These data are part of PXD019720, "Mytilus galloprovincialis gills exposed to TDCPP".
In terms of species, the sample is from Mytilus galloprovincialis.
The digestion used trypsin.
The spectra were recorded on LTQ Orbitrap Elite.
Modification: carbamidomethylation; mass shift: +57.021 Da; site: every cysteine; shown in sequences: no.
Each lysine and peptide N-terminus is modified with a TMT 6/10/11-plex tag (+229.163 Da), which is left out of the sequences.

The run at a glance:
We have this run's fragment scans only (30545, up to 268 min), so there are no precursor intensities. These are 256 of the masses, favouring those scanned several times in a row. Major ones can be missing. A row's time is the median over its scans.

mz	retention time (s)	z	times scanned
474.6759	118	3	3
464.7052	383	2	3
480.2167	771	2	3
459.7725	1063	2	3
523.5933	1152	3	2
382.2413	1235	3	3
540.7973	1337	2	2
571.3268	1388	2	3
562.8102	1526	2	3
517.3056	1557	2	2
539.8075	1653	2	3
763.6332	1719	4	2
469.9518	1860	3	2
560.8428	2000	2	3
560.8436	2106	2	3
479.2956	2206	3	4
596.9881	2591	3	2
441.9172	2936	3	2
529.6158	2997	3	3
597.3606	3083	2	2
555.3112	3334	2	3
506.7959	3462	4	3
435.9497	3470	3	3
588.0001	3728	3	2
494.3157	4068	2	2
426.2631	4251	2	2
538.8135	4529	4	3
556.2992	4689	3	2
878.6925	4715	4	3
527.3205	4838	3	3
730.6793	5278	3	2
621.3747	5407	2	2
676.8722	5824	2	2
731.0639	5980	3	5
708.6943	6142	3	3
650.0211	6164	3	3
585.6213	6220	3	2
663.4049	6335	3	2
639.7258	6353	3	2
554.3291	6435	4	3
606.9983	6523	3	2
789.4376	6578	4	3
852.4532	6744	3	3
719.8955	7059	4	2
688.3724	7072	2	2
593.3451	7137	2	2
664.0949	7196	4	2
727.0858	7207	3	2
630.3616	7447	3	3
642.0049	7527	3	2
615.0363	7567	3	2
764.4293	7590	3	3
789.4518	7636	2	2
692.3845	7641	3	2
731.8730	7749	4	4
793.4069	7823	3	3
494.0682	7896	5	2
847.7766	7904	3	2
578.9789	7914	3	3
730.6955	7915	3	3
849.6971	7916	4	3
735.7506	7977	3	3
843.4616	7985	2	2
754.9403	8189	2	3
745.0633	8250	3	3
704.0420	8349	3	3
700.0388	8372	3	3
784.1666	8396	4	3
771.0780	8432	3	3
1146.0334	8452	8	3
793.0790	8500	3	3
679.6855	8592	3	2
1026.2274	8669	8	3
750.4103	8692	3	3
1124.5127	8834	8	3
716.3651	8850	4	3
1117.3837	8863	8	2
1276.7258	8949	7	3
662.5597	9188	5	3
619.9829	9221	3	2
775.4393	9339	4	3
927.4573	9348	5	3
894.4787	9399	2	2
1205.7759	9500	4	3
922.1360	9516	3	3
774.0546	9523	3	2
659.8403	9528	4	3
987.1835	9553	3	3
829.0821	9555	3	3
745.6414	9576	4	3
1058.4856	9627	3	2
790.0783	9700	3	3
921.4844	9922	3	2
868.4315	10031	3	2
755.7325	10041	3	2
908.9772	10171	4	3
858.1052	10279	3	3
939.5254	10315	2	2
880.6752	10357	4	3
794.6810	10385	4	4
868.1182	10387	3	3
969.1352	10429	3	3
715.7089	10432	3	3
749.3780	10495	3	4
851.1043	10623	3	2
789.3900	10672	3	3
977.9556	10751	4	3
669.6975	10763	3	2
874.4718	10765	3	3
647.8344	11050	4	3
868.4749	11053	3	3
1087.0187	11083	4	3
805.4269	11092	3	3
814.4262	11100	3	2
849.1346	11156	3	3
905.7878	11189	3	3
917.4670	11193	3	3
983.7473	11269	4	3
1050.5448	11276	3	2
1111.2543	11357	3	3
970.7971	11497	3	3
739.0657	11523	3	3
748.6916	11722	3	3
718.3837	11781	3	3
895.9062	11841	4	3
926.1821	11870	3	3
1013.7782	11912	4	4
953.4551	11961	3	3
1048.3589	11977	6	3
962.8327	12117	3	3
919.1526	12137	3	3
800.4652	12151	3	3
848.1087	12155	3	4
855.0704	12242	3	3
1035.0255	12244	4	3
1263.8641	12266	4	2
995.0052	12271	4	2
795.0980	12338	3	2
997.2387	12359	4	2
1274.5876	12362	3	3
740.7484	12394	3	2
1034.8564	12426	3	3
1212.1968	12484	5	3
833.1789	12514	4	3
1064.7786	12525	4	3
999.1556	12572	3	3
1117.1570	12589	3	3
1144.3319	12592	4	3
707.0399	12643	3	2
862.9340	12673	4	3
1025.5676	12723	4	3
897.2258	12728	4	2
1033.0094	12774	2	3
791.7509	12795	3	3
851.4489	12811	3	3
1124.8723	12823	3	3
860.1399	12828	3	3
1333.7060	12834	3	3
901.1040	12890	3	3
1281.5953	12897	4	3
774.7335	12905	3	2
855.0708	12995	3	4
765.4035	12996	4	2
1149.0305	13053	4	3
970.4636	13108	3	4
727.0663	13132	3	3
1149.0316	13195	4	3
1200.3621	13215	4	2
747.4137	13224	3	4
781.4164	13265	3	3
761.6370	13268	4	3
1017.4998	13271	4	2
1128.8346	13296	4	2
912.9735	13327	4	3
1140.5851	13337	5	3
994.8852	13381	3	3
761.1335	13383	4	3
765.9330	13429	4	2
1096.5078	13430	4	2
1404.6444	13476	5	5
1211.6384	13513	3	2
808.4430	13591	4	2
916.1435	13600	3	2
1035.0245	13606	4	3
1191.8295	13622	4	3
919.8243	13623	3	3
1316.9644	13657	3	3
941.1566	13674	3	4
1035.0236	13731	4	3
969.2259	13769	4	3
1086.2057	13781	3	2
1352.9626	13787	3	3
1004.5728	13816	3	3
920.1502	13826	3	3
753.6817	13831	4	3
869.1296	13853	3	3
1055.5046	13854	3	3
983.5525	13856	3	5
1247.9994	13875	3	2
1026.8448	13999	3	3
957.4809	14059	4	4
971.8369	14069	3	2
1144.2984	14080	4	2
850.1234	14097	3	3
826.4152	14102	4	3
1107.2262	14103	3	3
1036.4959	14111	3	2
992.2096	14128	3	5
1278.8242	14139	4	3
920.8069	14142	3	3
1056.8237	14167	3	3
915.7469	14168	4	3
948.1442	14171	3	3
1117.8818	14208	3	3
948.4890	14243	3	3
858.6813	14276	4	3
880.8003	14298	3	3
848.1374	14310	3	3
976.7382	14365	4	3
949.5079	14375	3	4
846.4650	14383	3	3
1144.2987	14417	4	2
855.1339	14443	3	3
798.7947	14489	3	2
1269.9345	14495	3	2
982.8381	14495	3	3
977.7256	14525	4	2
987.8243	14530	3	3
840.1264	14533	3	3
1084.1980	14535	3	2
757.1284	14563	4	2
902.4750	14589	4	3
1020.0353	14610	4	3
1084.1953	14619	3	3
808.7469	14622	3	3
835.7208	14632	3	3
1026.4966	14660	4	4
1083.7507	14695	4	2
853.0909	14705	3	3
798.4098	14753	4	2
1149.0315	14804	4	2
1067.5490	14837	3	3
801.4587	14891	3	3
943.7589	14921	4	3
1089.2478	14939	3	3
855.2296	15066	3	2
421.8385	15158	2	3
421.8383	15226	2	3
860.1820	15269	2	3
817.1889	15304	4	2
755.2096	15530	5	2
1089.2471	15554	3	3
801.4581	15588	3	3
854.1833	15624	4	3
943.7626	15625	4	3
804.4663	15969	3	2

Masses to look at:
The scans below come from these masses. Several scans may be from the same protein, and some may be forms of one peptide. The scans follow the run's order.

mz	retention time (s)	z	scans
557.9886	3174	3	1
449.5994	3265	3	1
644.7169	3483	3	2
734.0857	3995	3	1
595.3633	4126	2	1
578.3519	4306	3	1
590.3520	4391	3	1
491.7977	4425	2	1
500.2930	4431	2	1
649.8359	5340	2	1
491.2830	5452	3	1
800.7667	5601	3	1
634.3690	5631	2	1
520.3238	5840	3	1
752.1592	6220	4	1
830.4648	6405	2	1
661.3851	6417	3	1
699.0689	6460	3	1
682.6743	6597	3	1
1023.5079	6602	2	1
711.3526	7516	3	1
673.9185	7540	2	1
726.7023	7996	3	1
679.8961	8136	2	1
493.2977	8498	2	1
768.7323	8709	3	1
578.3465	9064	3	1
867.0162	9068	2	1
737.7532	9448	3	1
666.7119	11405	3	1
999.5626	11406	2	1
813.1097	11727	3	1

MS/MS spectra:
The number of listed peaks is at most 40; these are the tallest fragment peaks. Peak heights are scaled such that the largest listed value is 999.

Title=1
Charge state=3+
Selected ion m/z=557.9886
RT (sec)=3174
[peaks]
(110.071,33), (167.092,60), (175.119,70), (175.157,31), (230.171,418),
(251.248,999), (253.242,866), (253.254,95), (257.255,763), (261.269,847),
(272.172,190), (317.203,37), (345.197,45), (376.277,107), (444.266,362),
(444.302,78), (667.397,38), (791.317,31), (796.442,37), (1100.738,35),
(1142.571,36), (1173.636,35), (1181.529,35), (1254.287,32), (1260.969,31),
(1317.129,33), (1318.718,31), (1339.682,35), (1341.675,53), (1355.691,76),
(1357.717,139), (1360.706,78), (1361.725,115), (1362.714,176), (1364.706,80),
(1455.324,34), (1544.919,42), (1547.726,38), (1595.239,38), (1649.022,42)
Putative peptide: DSSKEQYK
Reliability: 70%
Also possible: none
Fragment ions:
- y1, 376.277
- y3, 667.397
- y4, 796.442
- b1, 345.197
- a1, 317.203
- cleaved tag, 230.171

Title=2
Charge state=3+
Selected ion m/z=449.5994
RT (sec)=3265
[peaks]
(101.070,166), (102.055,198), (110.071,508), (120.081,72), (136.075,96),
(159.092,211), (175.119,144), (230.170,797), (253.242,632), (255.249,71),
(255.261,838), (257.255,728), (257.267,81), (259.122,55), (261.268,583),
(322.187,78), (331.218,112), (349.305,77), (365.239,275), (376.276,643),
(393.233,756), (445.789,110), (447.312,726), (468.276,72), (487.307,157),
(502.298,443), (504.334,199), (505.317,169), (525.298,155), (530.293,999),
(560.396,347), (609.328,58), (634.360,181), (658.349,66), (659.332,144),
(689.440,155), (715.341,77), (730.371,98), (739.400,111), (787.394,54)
Putative peptide: YHQELAK
Reliability: 99%
Also possible: none
Fragment ions:
- y1, 376.276
- y2, 447.312
- y3, 560.396
- y4, 689.440
- b1, 393.233
- b2, 530.293
- b3, 658.349
- b4, 787.394
- a1, 365.239
- a2, 502.298
- immonium Q, 101.070
- immonium E, 102.055
- immonium H, 110.071
- immonium Y, 136.075
- cleaved tag, 230.170

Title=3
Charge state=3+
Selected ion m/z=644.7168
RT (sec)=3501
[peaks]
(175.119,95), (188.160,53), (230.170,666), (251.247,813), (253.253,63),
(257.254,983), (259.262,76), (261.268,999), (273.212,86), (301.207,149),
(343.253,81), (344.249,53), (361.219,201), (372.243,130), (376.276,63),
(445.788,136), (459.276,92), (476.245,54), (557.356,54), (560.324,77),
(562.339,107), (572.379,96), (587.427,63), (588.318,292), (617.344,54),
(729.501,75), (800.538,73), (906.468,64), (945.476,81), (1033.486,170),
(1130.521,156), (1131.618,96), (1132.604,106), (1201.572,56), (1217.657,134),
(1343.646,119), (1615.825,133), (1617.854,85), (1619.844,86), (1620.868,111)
Putative peptide: QKPITSEQGEK
Reliability: 90%
Also possible: none
Fragment ions:
- y1, 376.276
- y3, 562.339
- y6, 906.468
- y9, 1217.657
- b6²⁺, 557.356
- cleaved tag, 230.170

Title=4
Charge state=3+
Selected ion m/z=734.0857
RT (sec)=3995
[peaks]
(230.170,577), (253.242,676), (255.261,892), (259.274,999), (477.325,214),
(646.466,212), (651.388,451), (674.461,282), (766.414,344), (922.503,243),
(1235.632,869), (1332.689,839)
Putative peptide: SKPPPPSEGVDSSTK
Reliability: 99%
Also possible: none
Fragment ions:
- y2, 477.325
- y4, 651.388
- y5, 766.414
- y7, 922.503
- y10, 1235.632
- y11, 1332.689
- b2, 674.461
- a2, 646.466
- cleaved tag, 230.170

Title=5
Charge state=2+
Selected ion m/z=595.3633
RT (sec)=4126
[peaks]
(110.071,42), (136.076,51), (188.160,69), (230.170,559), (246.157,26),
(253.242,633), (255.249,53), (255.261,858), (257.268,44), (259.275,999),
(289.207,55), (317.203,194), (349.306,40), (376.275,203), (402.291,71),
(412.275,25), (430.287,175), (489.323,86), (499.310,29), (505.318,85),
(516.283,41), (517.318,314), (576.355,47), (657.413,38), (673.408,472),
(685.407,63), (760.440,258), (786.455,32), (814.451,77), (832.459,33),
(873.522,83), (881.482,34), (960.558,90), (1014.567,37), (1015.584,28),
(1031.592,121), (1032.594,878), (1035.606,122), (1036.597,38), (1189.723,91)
Putative peptide: SLSPAEK
Reliability: 99%
Also possible: none
Fragment ions:
- y1, 376.275
- y2, 505.318
- y3, 576.355
- y4, 673.408
- y5, 760.440
- y6, 873.522
- b1, 317.203
- b2, 430.287
- b3, 517.318
- b5, 685.407
- b6, 814.451
- b2-H2O, 412.275
- b3-H2O, 499.310
- a1, 289.207
- a2, 402.291
- a3, 489.323
- a5, 657.413
- a6, 786.455
- prec, 1189.723
- cleaved tag, 230.170

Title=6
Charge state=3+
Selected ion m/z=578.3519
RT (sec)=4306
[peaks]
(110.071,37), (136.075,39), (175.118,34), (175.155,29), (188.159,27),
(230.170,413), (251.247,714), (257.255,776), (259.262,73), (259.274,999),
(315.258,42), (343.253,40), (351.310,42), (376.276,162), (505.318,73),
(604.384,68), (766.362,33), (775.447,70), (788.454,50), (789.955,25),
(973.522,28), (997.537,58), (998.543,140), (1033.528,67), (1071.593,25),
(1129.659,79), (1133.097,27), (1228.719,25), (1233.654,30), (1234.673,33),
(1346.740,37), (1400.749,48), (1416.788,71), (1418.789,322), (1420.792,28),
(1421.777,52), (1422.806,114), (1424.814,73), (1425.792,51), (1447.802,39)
Putative peptide: LKEEGNVEK
Reliability: 90%
Also possible: none
Fragment ions:
- y1, 376.276
- y2, 505.318
- y3, 604.384
- y5, 775.447
- y7, 1033.528
- b1, 343.253
- b6, 1129.659
- b7, 1228.719
- a1, 315.258
- cleaved tag, 230.170

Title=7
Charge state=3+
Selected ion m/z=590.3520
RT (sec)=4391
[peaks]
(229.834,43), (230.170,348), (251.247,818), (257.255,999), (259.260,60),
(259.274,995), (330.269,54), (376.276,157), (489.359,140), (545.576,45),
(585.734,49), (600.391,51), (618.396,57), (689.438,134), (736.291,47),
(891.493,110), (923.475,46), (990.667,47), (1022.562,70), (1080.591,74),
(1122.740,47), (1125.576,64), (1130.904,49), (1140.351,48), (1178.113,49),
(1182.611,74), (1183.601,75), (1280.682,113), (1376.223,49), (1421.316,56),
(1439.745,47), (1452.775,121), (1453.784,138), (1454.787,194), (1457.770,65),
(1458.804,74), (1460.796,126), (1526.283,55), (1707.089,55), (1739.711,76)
Putative peptide: KYQSDAELK
Reliability: 99%
Also possible: none
Fragment ions:
- y1, 376.276
- y2, 489.359
- y3, 618.396
- y4, 689.438
- y6, 891.493
- y8, 1182.611
- b5, 1080.591
- b7, 1280.682
- y3-H2O, 600.391
- cleaved tag, 230.170

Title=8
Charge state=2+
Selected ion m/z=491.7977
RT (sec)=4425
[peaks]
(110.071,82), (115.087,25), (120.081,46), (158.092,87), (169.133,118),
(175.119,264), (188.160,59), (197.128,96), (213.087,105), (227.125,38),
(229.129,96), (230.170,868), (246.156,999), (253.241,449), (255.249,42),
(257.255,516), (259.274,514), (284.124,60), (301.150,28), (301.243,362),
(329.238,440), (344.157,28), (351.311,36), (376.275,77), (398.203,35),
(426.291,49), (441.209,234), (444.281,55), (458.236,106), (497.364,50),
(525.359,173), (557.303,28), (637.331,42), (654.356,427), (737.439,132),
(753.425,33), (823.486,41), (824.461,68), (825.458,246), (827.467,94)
Putative peptide: VPVPDAR
Reliability: 99%
Also possible: none
Fragment ions:
- y1, 175.119
- y2, 246.156
- y4, 458.236
- y5, 557.303
- y6, 654.356
- b1, 329.238
- b2, 426.291
- b3, 525.359
- b5, 737.439
- y1-NH3, 158.092
- y2-NH3, 229.129
- y3-NH3, 344.157
- y4-NH3, 441.209
- y6-NH3, 637.331
- a1, 301.243
- a3, 497.364
- internal PV-CO, 169.133
- internal PV, 197.128
- internal PD, 213.087
- internal PDA, 284.124
- cleaved tag, 230.170

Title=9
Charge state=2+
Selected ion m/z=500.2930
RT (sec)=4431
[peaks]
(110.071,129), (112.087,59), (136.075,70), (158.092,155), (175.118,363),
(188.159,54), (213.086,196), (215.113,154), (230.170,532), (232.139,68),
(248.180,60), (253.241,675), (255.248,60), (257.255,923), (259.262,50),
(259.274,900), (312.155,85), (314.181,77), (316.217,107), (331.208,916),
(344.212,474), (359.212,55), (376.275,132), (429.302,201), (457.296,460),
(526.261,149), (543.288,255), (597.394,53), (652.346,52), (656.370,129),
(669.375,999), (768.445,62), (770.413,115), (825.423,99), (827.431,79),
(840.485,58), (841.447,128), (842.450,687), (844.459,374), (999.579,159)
Putative peptide: NLPDVGR
Reliability: 99%
Also possible: none
Fragment ions:
- y1, 175.118
- y2, 232.139
- y3, 331.208
- y5, 543.288
- y6, 656.370
- b1, 344.212
- b2, 457.296
- b4, 669.375
- b5, 768.445
- y1-NH3, 158.092
- y2-NH3, 215.113
- y3-NH3, 314.181
- y5-NH3, 526.261
- b4-NH3, 652.346
- a1, 316.217
- a2, 429.302
- prec, 999.579
- internal PD, 213.086
- internal PDV, 312.155
- immonium R-NH3, 112.087
- cleaved tag, 230.170

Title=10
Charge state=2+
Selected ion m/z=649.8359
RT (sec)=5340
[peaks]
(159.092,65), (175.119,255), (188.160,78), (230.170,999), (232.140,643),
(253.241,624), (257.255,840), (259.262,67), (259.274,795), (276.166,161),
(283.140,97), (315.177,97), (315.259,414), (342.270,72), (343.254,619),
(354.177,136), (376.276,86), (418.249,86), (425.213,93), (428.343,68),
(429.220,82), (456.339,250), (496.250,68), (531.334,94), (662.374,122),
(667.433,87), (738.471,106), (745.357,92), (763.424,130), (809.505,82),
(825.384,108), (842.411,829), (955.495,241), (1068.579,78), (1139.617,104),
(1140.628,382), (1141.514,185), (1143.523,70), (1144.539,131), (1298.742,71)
Putative peptide: STIMTMETR
Reliability: 90%
Also possible: none
Fragment ions:
- y1, 175.119
- y2, 276.166
- b2, 418.249
- b3, 531.334
- b4, 662.374
- b5, 763.424
- cleaved tag, 230.170

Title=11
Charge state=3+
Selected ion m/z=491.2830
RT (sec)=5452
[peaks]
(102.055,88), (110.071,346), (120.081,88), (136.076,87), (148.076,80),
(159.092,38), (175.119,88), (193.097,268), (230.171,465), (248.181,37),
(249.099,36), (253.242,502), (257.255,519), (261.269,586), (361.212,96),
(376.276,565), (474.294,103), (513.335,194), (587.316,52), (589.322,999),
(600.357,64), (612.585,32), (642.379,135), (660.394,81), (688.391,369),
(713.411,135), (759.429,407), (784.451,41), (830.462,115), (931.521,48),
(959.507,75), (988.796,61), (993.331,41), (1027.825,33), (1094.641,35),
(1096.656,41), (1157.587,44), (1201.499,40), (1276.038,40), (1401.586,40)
Putative peptide: MLDVAAEHK
Reliability: 99%
Also possible: none
Fragment ions:
- y1, 376.276
- y2, 513.335
- y3, 642.379
- y4, 713.411
- y5, 784.451
- b1, 361.212
- b2, 474.294
- b3, 589.322
- b4, 688.391
- b5, 759.429
- b6, 830.462
- b7, 959.507
- a4, 660.394
- immonium E, 102.055
- immonium H, 110.071
- cleaved tag, 230.171

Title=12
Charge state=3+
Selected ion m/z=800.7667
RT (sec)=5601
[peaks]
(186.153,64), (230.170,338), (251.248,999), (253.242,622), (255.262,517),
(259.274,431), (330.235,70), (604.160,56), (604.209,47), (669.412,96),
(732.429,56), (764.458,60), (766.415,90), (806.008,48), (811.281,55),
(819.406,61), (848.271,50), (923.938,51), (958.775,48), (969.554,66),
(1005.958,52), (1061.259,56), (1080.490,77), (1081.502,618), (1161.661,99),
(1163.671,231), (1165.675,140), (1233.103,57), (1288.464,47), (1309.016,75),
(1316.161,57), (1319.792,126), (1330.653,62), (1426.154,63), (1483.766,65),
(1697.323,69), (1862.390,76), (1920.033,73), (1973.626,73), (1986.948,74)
Putative peptide: QTSSGEFDPVKDSTSK
Reliability: 60%
Also possible: none
Fragment ions:
- y5, 766.415
- y8, 1319.792
- b6, 819.406
- b8, 1081.502
- a1, 330.235
- cleaved tag, 230.170

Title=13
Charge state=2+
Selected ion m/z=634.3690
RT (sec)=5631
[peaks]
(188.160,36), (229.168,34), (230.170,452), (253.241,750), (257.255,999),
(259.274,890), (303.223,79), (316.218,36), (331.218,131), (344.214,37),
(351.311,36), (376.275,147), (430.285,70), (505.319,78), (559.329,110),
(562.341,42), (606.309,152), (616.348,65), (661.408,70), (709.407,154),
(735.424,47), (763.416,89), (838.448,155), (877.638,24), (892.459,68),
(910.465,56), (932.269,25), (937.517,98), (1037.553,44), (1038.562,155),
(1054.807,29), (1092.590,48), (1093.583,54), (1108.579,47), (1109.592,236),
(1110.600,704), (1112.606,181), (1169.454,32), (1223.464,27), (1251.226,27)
Putative peptide: TVEGFEK
Reliability: 99%
Also possible: none
Fragment ions:
- y1, 376.275
- y2, 505.319
- y4, 709.407
- y5, 838.448
- y6, 937.517
- b1, 331.218
- b2, 430.285
- b3, 559.329
- b4, 616.348
- b5, 763.416
- b6, 892.459
- a1, 303.223
- a5, 735.424
- cleaved tag, 230.170

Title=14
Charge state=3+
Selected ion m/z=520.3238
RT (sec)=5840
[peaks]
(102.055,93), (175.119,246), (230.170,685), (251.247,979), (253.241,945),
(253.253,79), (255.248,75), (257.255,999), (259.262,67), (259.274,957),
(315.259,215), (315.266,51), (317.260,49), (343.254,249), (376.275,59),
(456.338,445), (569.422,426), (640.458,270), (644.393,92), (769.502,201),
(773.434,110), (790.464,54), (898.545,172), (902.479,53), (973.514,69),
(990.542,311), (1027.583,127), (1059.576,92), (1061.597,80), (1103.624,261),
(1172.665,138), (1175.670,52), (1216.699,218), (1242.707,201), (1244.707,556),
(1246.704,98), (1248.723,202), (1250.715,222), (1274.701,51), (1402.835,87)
Putative peptide: ILLAEEEKR
Reliability: 99%
Also possible: none
Fragment ions:
- y1, 175.119
- y4, 790.464
- y6, 990.542
- y7, 1103.624
- y8, 1216.699
- b1, 343.254
- b2, 456.338
- b3, 569.422
- b4, 640.458
- b5, 769.502
- b6, 898.545
- b7, 1027.583
- y3-NH3, 644.393
- y4-NH3, 773.434
- y5-NH3, 902.479
- y6-NH3, 973.514
- a1, 315.259
- immonium E, 102.055
- cleaved tag, 230.170

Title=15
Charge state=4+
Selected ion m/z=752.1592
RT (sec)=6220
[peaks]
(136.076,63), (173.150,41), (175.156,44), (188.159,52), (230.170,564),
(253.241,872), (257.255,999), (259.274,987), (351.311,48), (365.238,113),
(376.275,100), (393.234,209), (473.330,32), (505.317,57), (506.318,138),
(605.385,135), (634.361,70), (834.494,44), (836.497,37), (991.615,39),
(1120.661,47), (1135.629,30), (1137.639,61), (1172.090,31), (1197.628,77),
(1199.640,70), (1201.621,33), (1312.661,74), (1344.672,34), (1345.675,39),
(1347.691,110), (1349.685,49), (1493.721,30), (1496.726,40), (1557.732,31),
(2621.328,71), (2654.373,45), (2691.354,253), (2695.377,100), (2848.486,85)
Putative peptide: YLVGGTKDEDDAYEKEEK
Reliability: 90%
Also possible: none
Fragment ions:
- y1, 376.275
- y2, 505.317
- y3, 634.361
- y4, 991.615
- y5, 1120.661
- b1, 393.234
- b2, 506.318
- b3, 605.385
- a1, 365.238
- immonium Y, 136.076
- cleaved tag, 230.170

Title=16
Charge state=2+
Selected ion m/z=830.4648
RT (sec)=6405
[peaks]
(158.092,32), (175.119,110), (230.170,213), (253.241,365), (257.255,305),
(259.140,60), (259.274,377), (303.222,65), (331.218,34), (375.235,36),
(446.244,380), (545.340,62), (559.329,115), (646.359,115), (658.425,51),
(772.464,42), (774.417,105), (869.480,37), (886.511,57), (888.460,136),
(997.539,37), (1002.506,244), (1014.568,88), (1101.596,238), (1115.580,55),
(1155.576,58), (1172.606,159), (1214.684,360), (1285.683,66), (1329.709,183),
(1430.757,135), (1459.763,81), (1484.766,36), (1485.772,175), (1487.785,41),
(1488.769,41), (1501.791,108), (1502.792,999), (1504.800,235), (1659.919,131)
Putative peptide: TDISQNNIGIVTR
Reliability: 99%
Also possible: none
Fragment ions:
- y1, 175.119
- y3, 375.235
- y5, 545.340
- y6, 658.425
- y7, 772.464
- y8, 886.511
- y9, 1014.568
- y10, 1101.596
- y11, 1214.684
- y12, 1329.709
- b1, 331.218
- b2, 446.244
- b3, 559.329
- b4, 646.359
- b5, 774.417
- b6, 888.460
- b7, 1002.506
- b8, 1115.580
- b9, 1172.606
- b10, 1285.683
- y1-NH3, 158.092
- y2-NH3, 259.140
- y8-NH3, 869.480
- y9-NH3, 997.539
- b9-NH3, 1155.576
- a1, 303.222
- prec, 1659.919
- cleaved tag, 230.170

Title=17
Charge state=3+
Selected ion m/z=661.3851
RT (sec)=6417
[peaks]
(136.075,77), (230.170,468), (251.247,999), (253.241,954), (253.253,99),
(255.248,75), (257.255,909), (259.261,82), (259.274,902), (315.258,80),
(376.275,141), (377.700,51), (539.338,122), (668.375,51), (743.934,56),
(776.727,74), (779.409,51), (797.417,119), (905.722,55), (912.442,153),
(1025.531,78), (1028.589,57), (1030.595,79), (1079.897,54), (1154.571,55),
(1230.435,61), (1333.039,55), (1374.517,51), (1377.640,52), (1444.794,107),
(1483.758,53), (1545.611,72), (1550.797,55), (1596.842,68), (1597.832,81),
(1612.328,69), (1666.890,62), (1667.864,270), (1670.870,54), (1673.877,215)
Putative peptide: IKQELDEEYK
Reliability: 90%
Also possible: none
Fragment ions:
- y1, 376.275
- y2, 539.338
- y3, 668.375
- y4, 797.417
- y5, 912.442
- y6, 1025.531
- y7, 1154.571
- y4-H2O, 779.409
- a1, 315.258
- immonium Y, 136.075
- cleaved tag, 230.170

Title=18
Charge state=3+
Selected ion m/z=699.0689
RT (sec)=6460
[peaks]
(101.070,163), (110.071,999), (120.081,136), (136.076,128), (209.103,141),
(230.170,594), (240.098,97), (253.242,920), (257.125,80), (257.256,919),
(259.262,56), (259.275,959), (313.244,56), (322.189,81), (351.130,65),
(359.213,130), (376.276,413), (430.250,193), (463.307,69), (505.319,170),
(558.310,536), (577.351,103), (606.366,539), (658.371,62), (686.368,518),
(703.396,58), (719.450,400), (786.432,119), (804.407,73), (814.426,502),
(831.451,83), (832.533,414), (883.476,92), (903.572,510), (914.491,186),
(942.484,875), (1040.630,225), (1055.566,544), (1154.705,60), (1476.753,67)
Putative peptide: EAQQQQLHALITEK
Reliability: 99%
Also possible: none
Fragment ions:
- y1, 376.276
- y2, 505.319
- y3, 606.366
- y4, 719.450
- y5, 832.533
- y6, 903.572
- y7, 1040.630
- b1, 359.213
- b2, 430.250
- b3, 558.310
- b4, 686.368
- b5, 814.426
- b6, 942.484
- b7, 1055.566
- a4, 658.371
- a5, 786.432
- a6, 914.491
- internal HA, 209.103
- internal QQ, 257.125
- internal LHA, 322.189
- immonium Q, 101.070
- immonium H, 110.071
- cleaved tag, 230.170

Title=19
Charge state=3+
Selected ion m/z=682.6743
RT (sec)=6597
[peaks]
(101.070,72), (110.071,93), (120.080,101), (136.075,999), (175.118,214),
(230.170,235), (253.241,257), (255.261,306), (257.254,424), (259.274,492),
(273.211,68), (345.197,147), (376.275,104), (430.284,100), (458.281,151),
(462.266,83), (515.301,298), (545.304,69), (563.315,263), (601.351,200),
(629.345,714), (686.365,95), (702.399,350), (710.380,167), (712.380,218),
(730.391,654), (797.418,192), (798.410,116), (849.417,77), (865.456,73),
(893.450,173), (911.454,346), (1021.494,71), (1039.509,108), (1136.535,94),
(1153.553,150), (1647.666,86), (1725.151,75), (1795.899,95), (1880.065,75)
Putative peptide: DIGNTYNQNSFTSTVR
Reliability: 99%
Also possible: none
Fragment ions:
- y1, 175.118
- y4, 462.266
- y5, 563.315
- y6, 710.380
- y7, 797.418
- y8, 911.454
- y9, 1039.509
- y10, 1153.553
- b1, 345.197
- b2, 458.281
- b3, 515.301
- b4, 629.345
- b5, 730.391
- b6, 893.450
- y5-H2O, 545.304
- y9-H2O, 1021.494
- y10-NH3, 1136.535
- b5-H2O, 712.380
- a2, 430.284
- a4, 601.351
- a5, 702.399
- a6, 865.456
- immonium Q, 101.070
- immonium F, 120.080
- immonium Y, 136.075
- cleaved tag, 230.170

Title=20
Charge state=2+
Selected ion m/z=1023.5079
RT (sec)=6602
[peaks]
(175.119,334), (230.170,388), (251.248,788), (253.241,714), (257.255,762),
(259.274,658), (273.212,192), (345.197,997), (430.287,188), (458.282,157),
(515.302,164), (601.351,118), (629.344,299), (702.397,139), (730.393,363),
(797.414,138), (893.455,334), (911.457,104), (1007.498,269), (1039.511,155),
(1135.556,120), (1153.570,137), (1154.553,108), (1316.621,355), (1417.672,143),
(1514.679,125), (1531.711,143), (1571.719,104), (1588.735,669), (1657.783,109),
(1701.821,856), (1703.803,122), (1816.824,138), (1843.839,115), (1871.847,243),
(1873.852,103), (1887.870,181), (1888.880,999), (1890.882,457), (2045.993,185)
The same neutral mass as scan 19, at another charge and at about the same time. The peaks in common include that scan's b3, b4, b5, b6, y1, y7, y8 and y9.
Putative peptide: DIGNTYNQNSFTSTVR
Reliability: 99%
Also possible: none
Fragment ions:
- y1, 175.119
- y7, 797.414
- y8, 911.457
- y9, 1039.511
- y11, 1316.621
- y12, 1417.672
- y13, 1531.711
- y14, 1588.735
- y15, 1701.821
- b1, 345.197
- b2, 458.282
- b3, 515.302
- b4, 629.344
- b5, 730.393
- b6, 893.455
- b7, 1007.498
- b8, 1135.556
- y13-NH3, 1514.679
- y14-NH3, 1571.719
- a2, 430.287
- a4, 601.351
- a5, 702.397
- cleaved tag, 230.170

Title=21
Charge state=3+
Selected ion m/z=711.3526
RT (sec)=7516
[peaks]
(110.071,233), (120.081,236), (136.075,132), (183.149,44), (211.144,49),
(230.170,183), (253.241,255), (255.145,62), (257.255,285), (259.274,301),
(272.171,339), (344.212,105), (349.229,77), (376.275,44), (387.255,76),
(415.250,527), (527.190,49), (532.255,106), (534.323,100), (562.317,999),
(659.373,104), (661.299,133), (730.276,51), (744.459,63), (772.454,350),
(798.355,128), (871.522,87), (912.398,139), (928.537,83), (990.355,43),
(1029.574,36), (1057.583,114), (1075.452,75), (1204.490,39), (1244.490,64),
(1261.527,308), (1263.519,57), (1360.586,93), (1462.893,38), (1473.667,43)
Putative peptide: NAFPLVGEYNHEMEPR
Reliability: 99%
Also possible: none
Fragment ions:
- y2, 272.171
- y4, 532.255
- y5, 661.299
- y6, 798.355
- y7, 912.398
- y8, 1075.452
- y9, 1204.490
- y10, 1261.527
- y11, 1360.586
- y12, 1473.667
- b1, 344.212
- b2, 415.250
- b3, 562.317
- b4, 659.373
- b5, 772.454
- b6, 871.522
- b7, 928.537
- b8, 1057.583
- y2-NH3, 255.145
- y10-NH3, 1244.490
- a2, 387.255
- a3, 534.323
- a5, 744.459
- internal PL-CO, 183.149
- internal PL, 211.144
- internal HEME, 527.190
- immonium H, 110.071
- immonium F, 120.081
- immonium Y, 136.075
- cleaved tag, 230.170

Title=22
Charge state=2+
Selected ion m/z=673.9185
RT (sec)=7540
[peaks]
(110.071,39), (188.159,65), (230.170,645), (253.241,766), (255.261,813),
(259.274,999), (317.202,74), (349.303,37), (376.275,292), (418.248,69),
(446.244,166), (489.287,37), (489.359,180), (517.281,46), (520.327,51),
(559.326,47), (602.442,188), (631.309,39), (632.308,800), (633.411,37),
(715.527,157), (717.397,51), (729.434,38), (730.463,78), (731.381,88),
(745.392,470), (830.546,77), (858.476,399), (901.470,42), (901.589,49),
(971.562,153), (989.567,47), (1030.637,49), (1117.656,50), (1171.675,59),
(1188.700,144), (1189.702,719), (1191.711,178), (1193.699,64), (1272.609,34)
Putative peptide: SEADILLK
Reliability: 99%
Also possible: none
Fragment ions:
- y1, 376.275
- y2, 489.359
- y3, 602.442
- y4, 715.527
- y5, 830.546
- y6, 901.589
- y7, 1030.637
- b1, 317.202
- b2, 446.244
- b3, 517.281
- b4, 632.308
- b5, 745.392
- b6, 858.476
- b7, 971.562
- a2, 418.248
- a3, 489.287
- a5, 717.397
- cleaved tag, 230.170

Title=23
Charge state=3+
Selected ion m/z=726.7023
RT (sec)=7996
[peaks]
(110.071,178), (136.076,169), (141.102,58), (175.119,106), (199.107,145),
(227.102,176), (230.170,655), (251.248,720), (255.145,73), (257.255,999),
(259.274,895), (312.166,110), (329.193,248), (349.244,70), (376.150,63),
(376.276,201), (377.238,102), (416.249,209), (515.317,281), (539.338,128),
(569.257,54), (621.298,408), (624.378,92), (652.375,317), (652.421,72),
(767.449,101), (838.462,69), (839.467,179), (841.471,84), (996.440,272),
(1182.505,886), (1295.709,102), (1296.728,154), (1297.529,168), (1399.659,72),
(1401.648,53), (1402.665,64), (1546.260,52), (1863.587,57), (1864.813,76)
Putative peptide: FFKN(+0.98)GEPYDYEGPR
Reliability: 70%
Also possible: none
Fragment ions:
- y1, 175.119
- y3, 329.193
- y5, 621.298
- y8, 996.440
- y10, 1182.505
- y11, 1297.529
- b1, 377.238
- y2-NH3, 255.145
- y3-NH3, 312.166
- a1, 349.244
- internal PYD, 376.150
- immonium Y, 136.076
- cleaved tag, 230.170

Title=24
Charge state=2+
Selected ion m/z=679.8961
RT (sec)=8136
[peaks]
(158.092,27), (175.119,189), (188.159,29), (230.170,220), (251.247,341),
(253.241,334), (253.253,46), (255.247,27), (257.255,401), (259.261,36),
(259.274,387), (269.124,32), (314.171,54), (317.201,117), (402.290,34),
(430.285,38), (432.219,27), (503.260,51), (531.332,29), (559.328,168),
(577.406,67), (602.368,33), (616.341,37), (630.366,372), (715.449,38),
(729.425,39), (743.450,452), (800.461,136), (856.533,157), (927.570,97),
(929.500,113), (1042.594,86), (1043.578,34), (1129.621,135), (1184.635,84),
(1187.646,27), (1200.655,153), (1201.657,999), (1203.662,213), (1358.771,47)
Putative peptide: SLEALIAQER
Reliability: 99%
Also possible: none
Fragment ions:
- y1, 175.119
- y3, 432.219
- y4, 503.260
- y5, 616.341
- y6, 729.425
- y7, 800.461
- y8, 929.500
- y9, 1042.594
- b1, 317.201
- b2, 430.285
- b3, 559.328
- b4, 630.366
- b5, 743.450
- b6, 856.533
- b7, 927.570
- y1-NH3, 158.092
- a2, 402.290
- a3, 531.332
- a4, 602.368
- internal LEA, 314.171
- cleaved tag, 230.170

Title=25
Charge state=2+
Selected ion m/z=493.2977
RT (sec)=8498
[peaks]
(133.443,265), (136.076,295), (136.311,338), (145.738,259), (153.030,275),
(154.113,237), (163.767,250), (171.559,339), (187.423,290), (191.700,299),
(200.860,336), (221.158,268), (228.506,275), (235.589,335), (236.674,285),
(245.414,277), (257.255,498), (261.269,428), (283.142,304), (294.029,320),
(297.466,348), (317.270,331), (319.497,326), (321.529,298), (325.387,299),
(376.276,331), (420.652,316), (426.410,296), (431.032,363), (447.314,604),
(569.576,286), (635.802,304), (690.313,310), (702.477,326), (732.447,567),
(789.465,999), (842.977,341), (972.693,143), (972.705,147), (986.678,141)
Putative peptide: no reliable match

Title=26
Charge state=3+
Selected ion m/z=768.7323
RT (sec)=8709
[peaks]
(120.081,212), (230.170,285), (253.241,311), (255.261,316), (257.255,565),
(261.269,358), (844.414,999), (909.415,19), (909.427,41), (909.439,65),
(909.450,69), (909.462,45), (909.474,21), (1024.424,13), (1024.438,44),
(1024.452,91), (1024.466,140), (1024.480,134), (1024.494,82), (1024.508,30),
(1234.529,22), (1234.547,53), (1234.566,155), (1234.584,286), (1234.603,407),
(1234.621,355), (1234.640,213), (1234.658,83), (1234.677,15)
Putative peptide: HYQADILPLDFSQGEVSR
Reliability: 60%
Also possible: none
Fragment ions:
- y8, 909.439
- y9, 1024.466
- y11, 1234.603
- b5, 844.414
- immonium F, 120.081
- cleaved tag, 230.170

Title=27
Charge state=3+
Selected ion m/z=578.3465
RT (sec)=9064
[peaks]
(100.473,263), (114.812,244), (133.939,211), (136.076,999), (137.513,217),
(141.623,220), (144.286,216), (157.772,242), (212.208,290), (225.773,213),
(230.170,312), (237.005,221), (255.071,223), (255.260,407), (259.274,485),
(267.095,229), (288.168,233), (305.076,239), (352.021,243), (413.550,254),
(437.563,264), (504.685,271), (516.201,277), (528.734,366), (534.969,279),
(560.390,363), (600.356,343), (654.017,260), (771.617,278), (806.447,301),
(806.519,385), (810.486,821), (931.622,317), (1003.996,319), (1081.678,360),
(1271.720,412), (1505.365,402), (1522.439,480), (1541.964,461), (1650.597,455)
Putative peptide: QIEPIYAELAK
Reliability: 90%
Also possible: none
Fragment ions:
- y3, 560.390
- b3, 600.356
- b5, 810.486
- immonium Y, 136.076
- cleaved tag, 230.170

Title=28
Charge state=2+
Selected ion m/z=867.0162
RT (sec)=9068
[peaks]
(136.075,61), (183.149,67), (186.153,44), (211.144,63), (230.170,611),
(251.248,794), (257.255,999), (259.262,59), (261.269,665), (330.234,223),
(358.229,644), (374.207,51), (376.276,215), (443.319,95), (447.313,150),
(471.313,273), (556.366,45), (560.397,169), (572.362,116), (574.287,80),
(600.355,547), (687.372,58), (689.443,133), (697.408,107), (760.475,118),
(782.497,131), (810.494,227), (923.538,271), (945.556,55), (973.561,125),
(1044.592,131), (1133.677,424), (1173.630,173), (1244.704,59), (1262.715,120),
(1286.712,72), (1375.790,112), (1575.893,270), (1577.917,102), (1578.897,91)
Same neutral mass as scan 27, in a different charge state and at about the same time. The peaks in common include scan 27's b3, b5 and y3.
Putative peptide: QIEPIYAELAK
Reliability: 99%
Also possible: none
Fragment ions:
- y1, 376.276
- y2, 447.313
- y3, 560.397
- y4, 689.443
- y5, 760.475
- y6, 923.538
- y8, 1133.677
- y9, 1262.715
- y10, 1375.790
- b1, 358.229
- b2, 471.313
- b3, 600.355
- b4, 697.408
- b5, 810.494
- b6, 973.561
- b7, 1044.592
- b8, 1173.630
- b9, 1286.712
- y9-H2O, 1244.704
- a1, 330.234
- a2, 443.319
- a3, 572.362
- a5, 782.497
- a6, 945.556
- internal PI-CO, 183.149
- internal PI, 211.144
- internal PIY, 374.207
- internal PIYAE, 574.287
- internal PIYAEL, 687.372
- immonium Y, 136.075
- cleaved tag, 230.170

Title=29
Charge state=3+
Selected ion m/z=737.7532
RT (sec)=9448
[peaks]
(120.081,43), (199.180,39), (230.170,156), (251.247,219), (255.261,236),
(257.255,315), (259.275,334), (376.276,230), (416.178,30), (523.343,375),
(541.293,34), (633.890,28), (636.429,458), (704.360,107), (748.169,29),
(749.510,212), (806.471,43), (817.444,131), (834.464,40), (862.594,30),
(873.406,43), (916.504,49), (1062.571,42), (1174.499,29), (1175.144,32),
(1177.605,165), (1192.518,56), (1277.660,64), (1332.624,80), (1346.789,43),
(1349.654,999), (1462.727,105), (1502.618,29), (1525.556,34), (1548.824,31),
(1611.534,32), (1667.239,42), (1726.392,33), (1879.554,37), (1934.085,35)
Putative peptide: GRDYIVEDGDIILFK
Reliability: 99%
Also possible: none
Fragment ions:
- y1, 376.276
- y2, 523.343
- y3, 636.429
- y4, 749.510
- y5, 862.594
- b5, 834.464
- b7, 1062.571
- b8, 1177.605
- b10, 1349.654
- b11, 1462.727
- b3-NH3, 541.293
- b4-NH3, 704.360
- b5-NH3, 817.444
- b6-NH3, 916.504
- b10-NH3, 1332.624
- a5, 806.471
- immonium F, 120.081
- cleaved tag, 230.170

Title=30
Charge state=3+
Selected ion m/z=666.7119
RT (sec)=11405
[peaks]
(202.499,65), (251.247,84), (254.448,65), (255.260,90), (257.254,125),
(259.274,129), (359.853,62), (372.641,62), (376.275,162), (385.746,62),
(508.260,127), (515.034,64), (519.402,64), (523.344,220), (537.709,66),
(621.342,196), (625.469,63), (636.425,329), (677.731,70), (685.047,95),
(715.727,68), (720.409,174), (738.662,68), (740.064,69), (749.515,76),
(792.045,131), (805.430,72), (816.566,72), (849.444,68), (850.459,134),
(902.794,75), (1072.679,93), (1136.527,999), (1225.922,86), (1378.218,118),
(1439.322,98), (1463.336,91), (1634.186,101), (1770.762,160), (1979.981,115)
Against scan 29, the neutral mass is about 213.12 Da lighter. The peaks in common include that scan's y1, y2, y3 and y4. Shifted by that mass: that scan's b5 to 621.342 (b3 here), b7 to 849.444 (b5 here), b10 to 1136.527 (b8 here).
Putative peptide: DYIVEDGDIILFK
Reliability: 99%
Also possible: none
Fragment ions:
- y1, 376.275
- y2, 523.344
- y3, 636.425
- y4, 749.515
- b2, 508.260
- b3, 621.342
- b4, 720.409
- b5, 849.444
- b8, 1136.527

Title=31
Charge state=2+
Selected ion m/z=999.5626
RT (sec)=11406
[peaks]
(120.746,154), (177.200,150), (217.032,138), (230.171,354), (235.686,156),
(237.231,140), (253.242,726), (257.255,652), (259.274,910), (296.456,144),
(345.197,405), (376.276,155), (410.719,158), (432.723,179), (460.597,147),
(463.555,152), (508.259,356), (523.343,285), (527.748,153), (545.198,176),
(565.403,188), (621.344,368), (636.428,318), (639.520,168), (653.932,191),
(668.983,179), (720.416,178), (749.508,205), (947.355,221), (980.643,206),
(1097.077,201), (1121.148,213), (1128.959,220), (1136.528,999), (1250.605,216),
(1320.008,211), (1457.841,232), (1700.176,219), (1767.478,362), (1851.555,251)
Same neutral mass as scan 30, in a different charge state and at about the same time. The peaks in common include scan 30's b2, b3, b4, b8, y1, y2, y3 and y4.
Putative peptide: DYIVEDGDIILFK
Reliability: 99%
Also possible: none
Fragment ions:
- y1, 376.276
- y2, 523.343
- y3, 636.428
- y4, 749.508
- b1, 345.197
- b2, 508.259
- b3, 621.344
- b4, 720.416
- b8, 1136.528
- cleaved tag, 230.171

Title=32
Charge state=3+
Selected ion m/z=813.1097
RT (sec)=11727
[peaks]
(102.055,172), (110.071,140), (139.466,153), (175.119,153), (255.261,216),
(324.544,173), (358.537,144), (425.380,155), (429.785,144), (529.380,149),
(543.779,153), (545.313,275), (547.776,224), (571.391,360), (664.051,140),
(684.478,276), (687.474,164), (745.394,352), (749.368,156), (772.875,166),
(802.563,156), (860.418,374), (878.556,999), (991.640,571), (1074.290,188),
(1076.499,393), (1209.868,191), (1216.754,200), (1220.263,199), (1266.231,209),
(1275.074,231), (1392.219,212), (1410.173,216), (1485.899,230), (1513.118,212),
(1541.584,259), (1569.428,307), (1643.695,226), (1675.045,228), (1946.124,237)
Putative peptide: LSDAEDTDEQLLGHLLIVAR
Reliability: 90%
Also possible: none
Fragment ions:
- y1, 175.119
- y5, 571.391
- y6, 684.478
- y8, 878.556
- y9, 991.640
- b3, 545.313
- b5, 745.394
- b6, 860.418
- b8, 1076.499
- immonium E, 102.055
- immonium H, 110.071

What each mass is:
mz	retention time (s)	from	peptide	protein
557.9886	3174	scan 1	DSSKEQYK (uncertain)	Kinesin-like protein 6 (A0A8B6FW02), if the peptide is right
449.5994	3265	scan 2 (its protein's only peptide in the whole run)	YHQELAK	Uncharacterized protein (A0A8B6C591) (rests on one peptide)
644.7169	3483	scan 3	QKPITSEQGEK	Cell division control protein 42 (A0A8B6BFM8)
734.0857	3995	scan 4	SKPPPPSEGVDSSTK	Antigen KI-67 (A0A8B6CXX8)
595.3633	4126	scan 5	SLSPAEK	Antigen KI-67 (A0A8B6CXX8)
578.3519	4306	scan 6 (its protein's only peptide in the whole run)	LKEEGNVEK	Uncharacterized protein (A0A8B6DZW1) (rests on one peptide)
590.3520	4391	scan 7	KYQSDAELK	IF rod domain-containing protein (A0A8B6FYZ0)
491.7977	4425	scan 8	VPVPDAR	Obg-like ATPase 1 (A0A8B6FBK7)
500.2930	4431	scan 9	NLPDVGR	Chromo domain-containing protein (A0A8B6CJE0)
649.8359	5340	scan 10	STIMTMETR	IF rod domain-containing protein (A0A8B6FYZ0)
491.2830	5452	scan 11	MLDVAAEHK	Kinesin-like protein 6 (A0A8B6FW02)
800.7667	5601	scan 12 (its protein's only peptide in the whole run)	QTSSGEFDPVKDSTSK (uncertain)	Uncharacterized protein (A0A3L5TTJ0), if the peptide is right (rests on one peptide)
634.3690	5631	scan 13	TVEGFEK	Protein disulfide-isomerase (A0A8B6BL85)
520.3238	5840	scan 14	ILLAEEEKR	IF rod domain-containing protein (A0A8B6FYZ0)
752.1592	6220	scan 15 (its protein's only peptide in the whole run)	YLVGGTKDEDDAYEKEEK	Nucleolin (A0A8B6CDF0) (rests on one peptide)
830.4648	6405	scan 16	TDISQNNIGIVTR	Chromo domain-containing protein (A0A8B6CJE0)
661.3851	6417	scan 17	IKQELDEEYK	Kinesin-like protein 6 (A0A8B6FW02)
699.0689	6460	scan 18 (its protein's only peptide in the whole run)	EAQQQQLHALITEK	Intraflagellar transport protein 20 (A0A8B6E9P0) (rests on one peptide)
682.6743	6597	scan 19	DIGNTYNQNSFTSTVR	IF rod domain-containing protein (A0A8B6FYZ0)
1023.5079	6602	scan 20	DIGNTYNQNSFTSTVR	IF rod domain-containing protein (A0A8B6FYZ0)
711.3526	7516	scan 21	NAFPLVGEYNHEMEPR	Protein disulfide-isomerase (A0A8B6BL85)
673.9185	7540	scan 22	SEADILLK	Peptidase M24 domain-containing protein (A0A8B6DFV3)
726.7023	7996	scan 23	FFKN(+0.98)GEPYDYEGPR (uncertain)	Protein disulfide-isomerase (A0A8B6BL85), if the peptide is right
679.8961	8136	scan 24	SLEALIAQER	IF rod domain-containing protein (A0A8B6FYZ0)
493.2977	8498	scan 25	unknown	-
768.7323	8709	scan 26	HYQADILPLDFSQGEVSR (uncertain)	Serpin B (A0A8B6EWL8), if the peptide is right
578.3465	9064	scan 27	QIEPIYAELAK	Protein disulfide-isomerase (A0A8B6BL85)
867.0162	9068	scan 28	QIEPIYAELAK	Protein disulfide-isomerase (A0A8B6BL85)
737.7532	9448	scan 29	GRDYIVEDGDIILFK	Obg-like ATPase 1 (A0A8B6FBK7)
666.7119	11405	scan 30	DYIVEDGDIILFK	Obg-like ATPase 1 (A0A8B6FBK7)
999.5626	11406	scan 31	DYIVEDGDIILFK	Obg-like ATPase 1 (A0A8B6FBK7)
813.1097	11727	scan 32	LSDAEDTDEQLLGHLLIVAR	Histidine triad (HIT) family protein (A0A8B6C7Q3)

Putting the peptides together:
- Scans 4 and 5: 2 peptides of Antigen KI-67 (MGAL_10B066930, A0A8B6CXX8). These scans cover residues 200-214 and 786-792 of its 1987 residues.
- Scans 7, 10, 14, 19, 20 and 24: 5 peptides of IF rod domain-containing protein (MGAL_10B045472, A0A8B6FYZ0). These scans cover residues 84-99, 298-306, 334-342, 398-407 and 454-462 of its 519 residues.
- Scans 8, 29, 30 and 31: 3 peptides of Obg-like ATPase 1 (MGAL_10B076908, A0A8B6FBK7). These scans cover residues 30-36 and 336-350 of its 362 residues.
- Scans 9 and 16: 2 peptides of Chromo domain-containing protein (MGAL_10B082718, A0A8B6CJE0). These scans cover residues 121-133 and 163-169 of its 236 residues.
- Scans 11 and 17: 2 peptides of Kinesin-like protein 6 (MGAL_10B076304, A0A8B6FW02). These scans cover residues 386-395 and 893-901 of its 1037 residues. Scan 1 may belong here too.
- Scans 13, 21, 27 and 28: 3 peptides of Protein disulfide-isomerase (MGAL_10B042352, A0A8B6BL85). These scans cover residues 365-380, 534-544 and 595-601 of its 617 residues. Scan 23 may belong here too.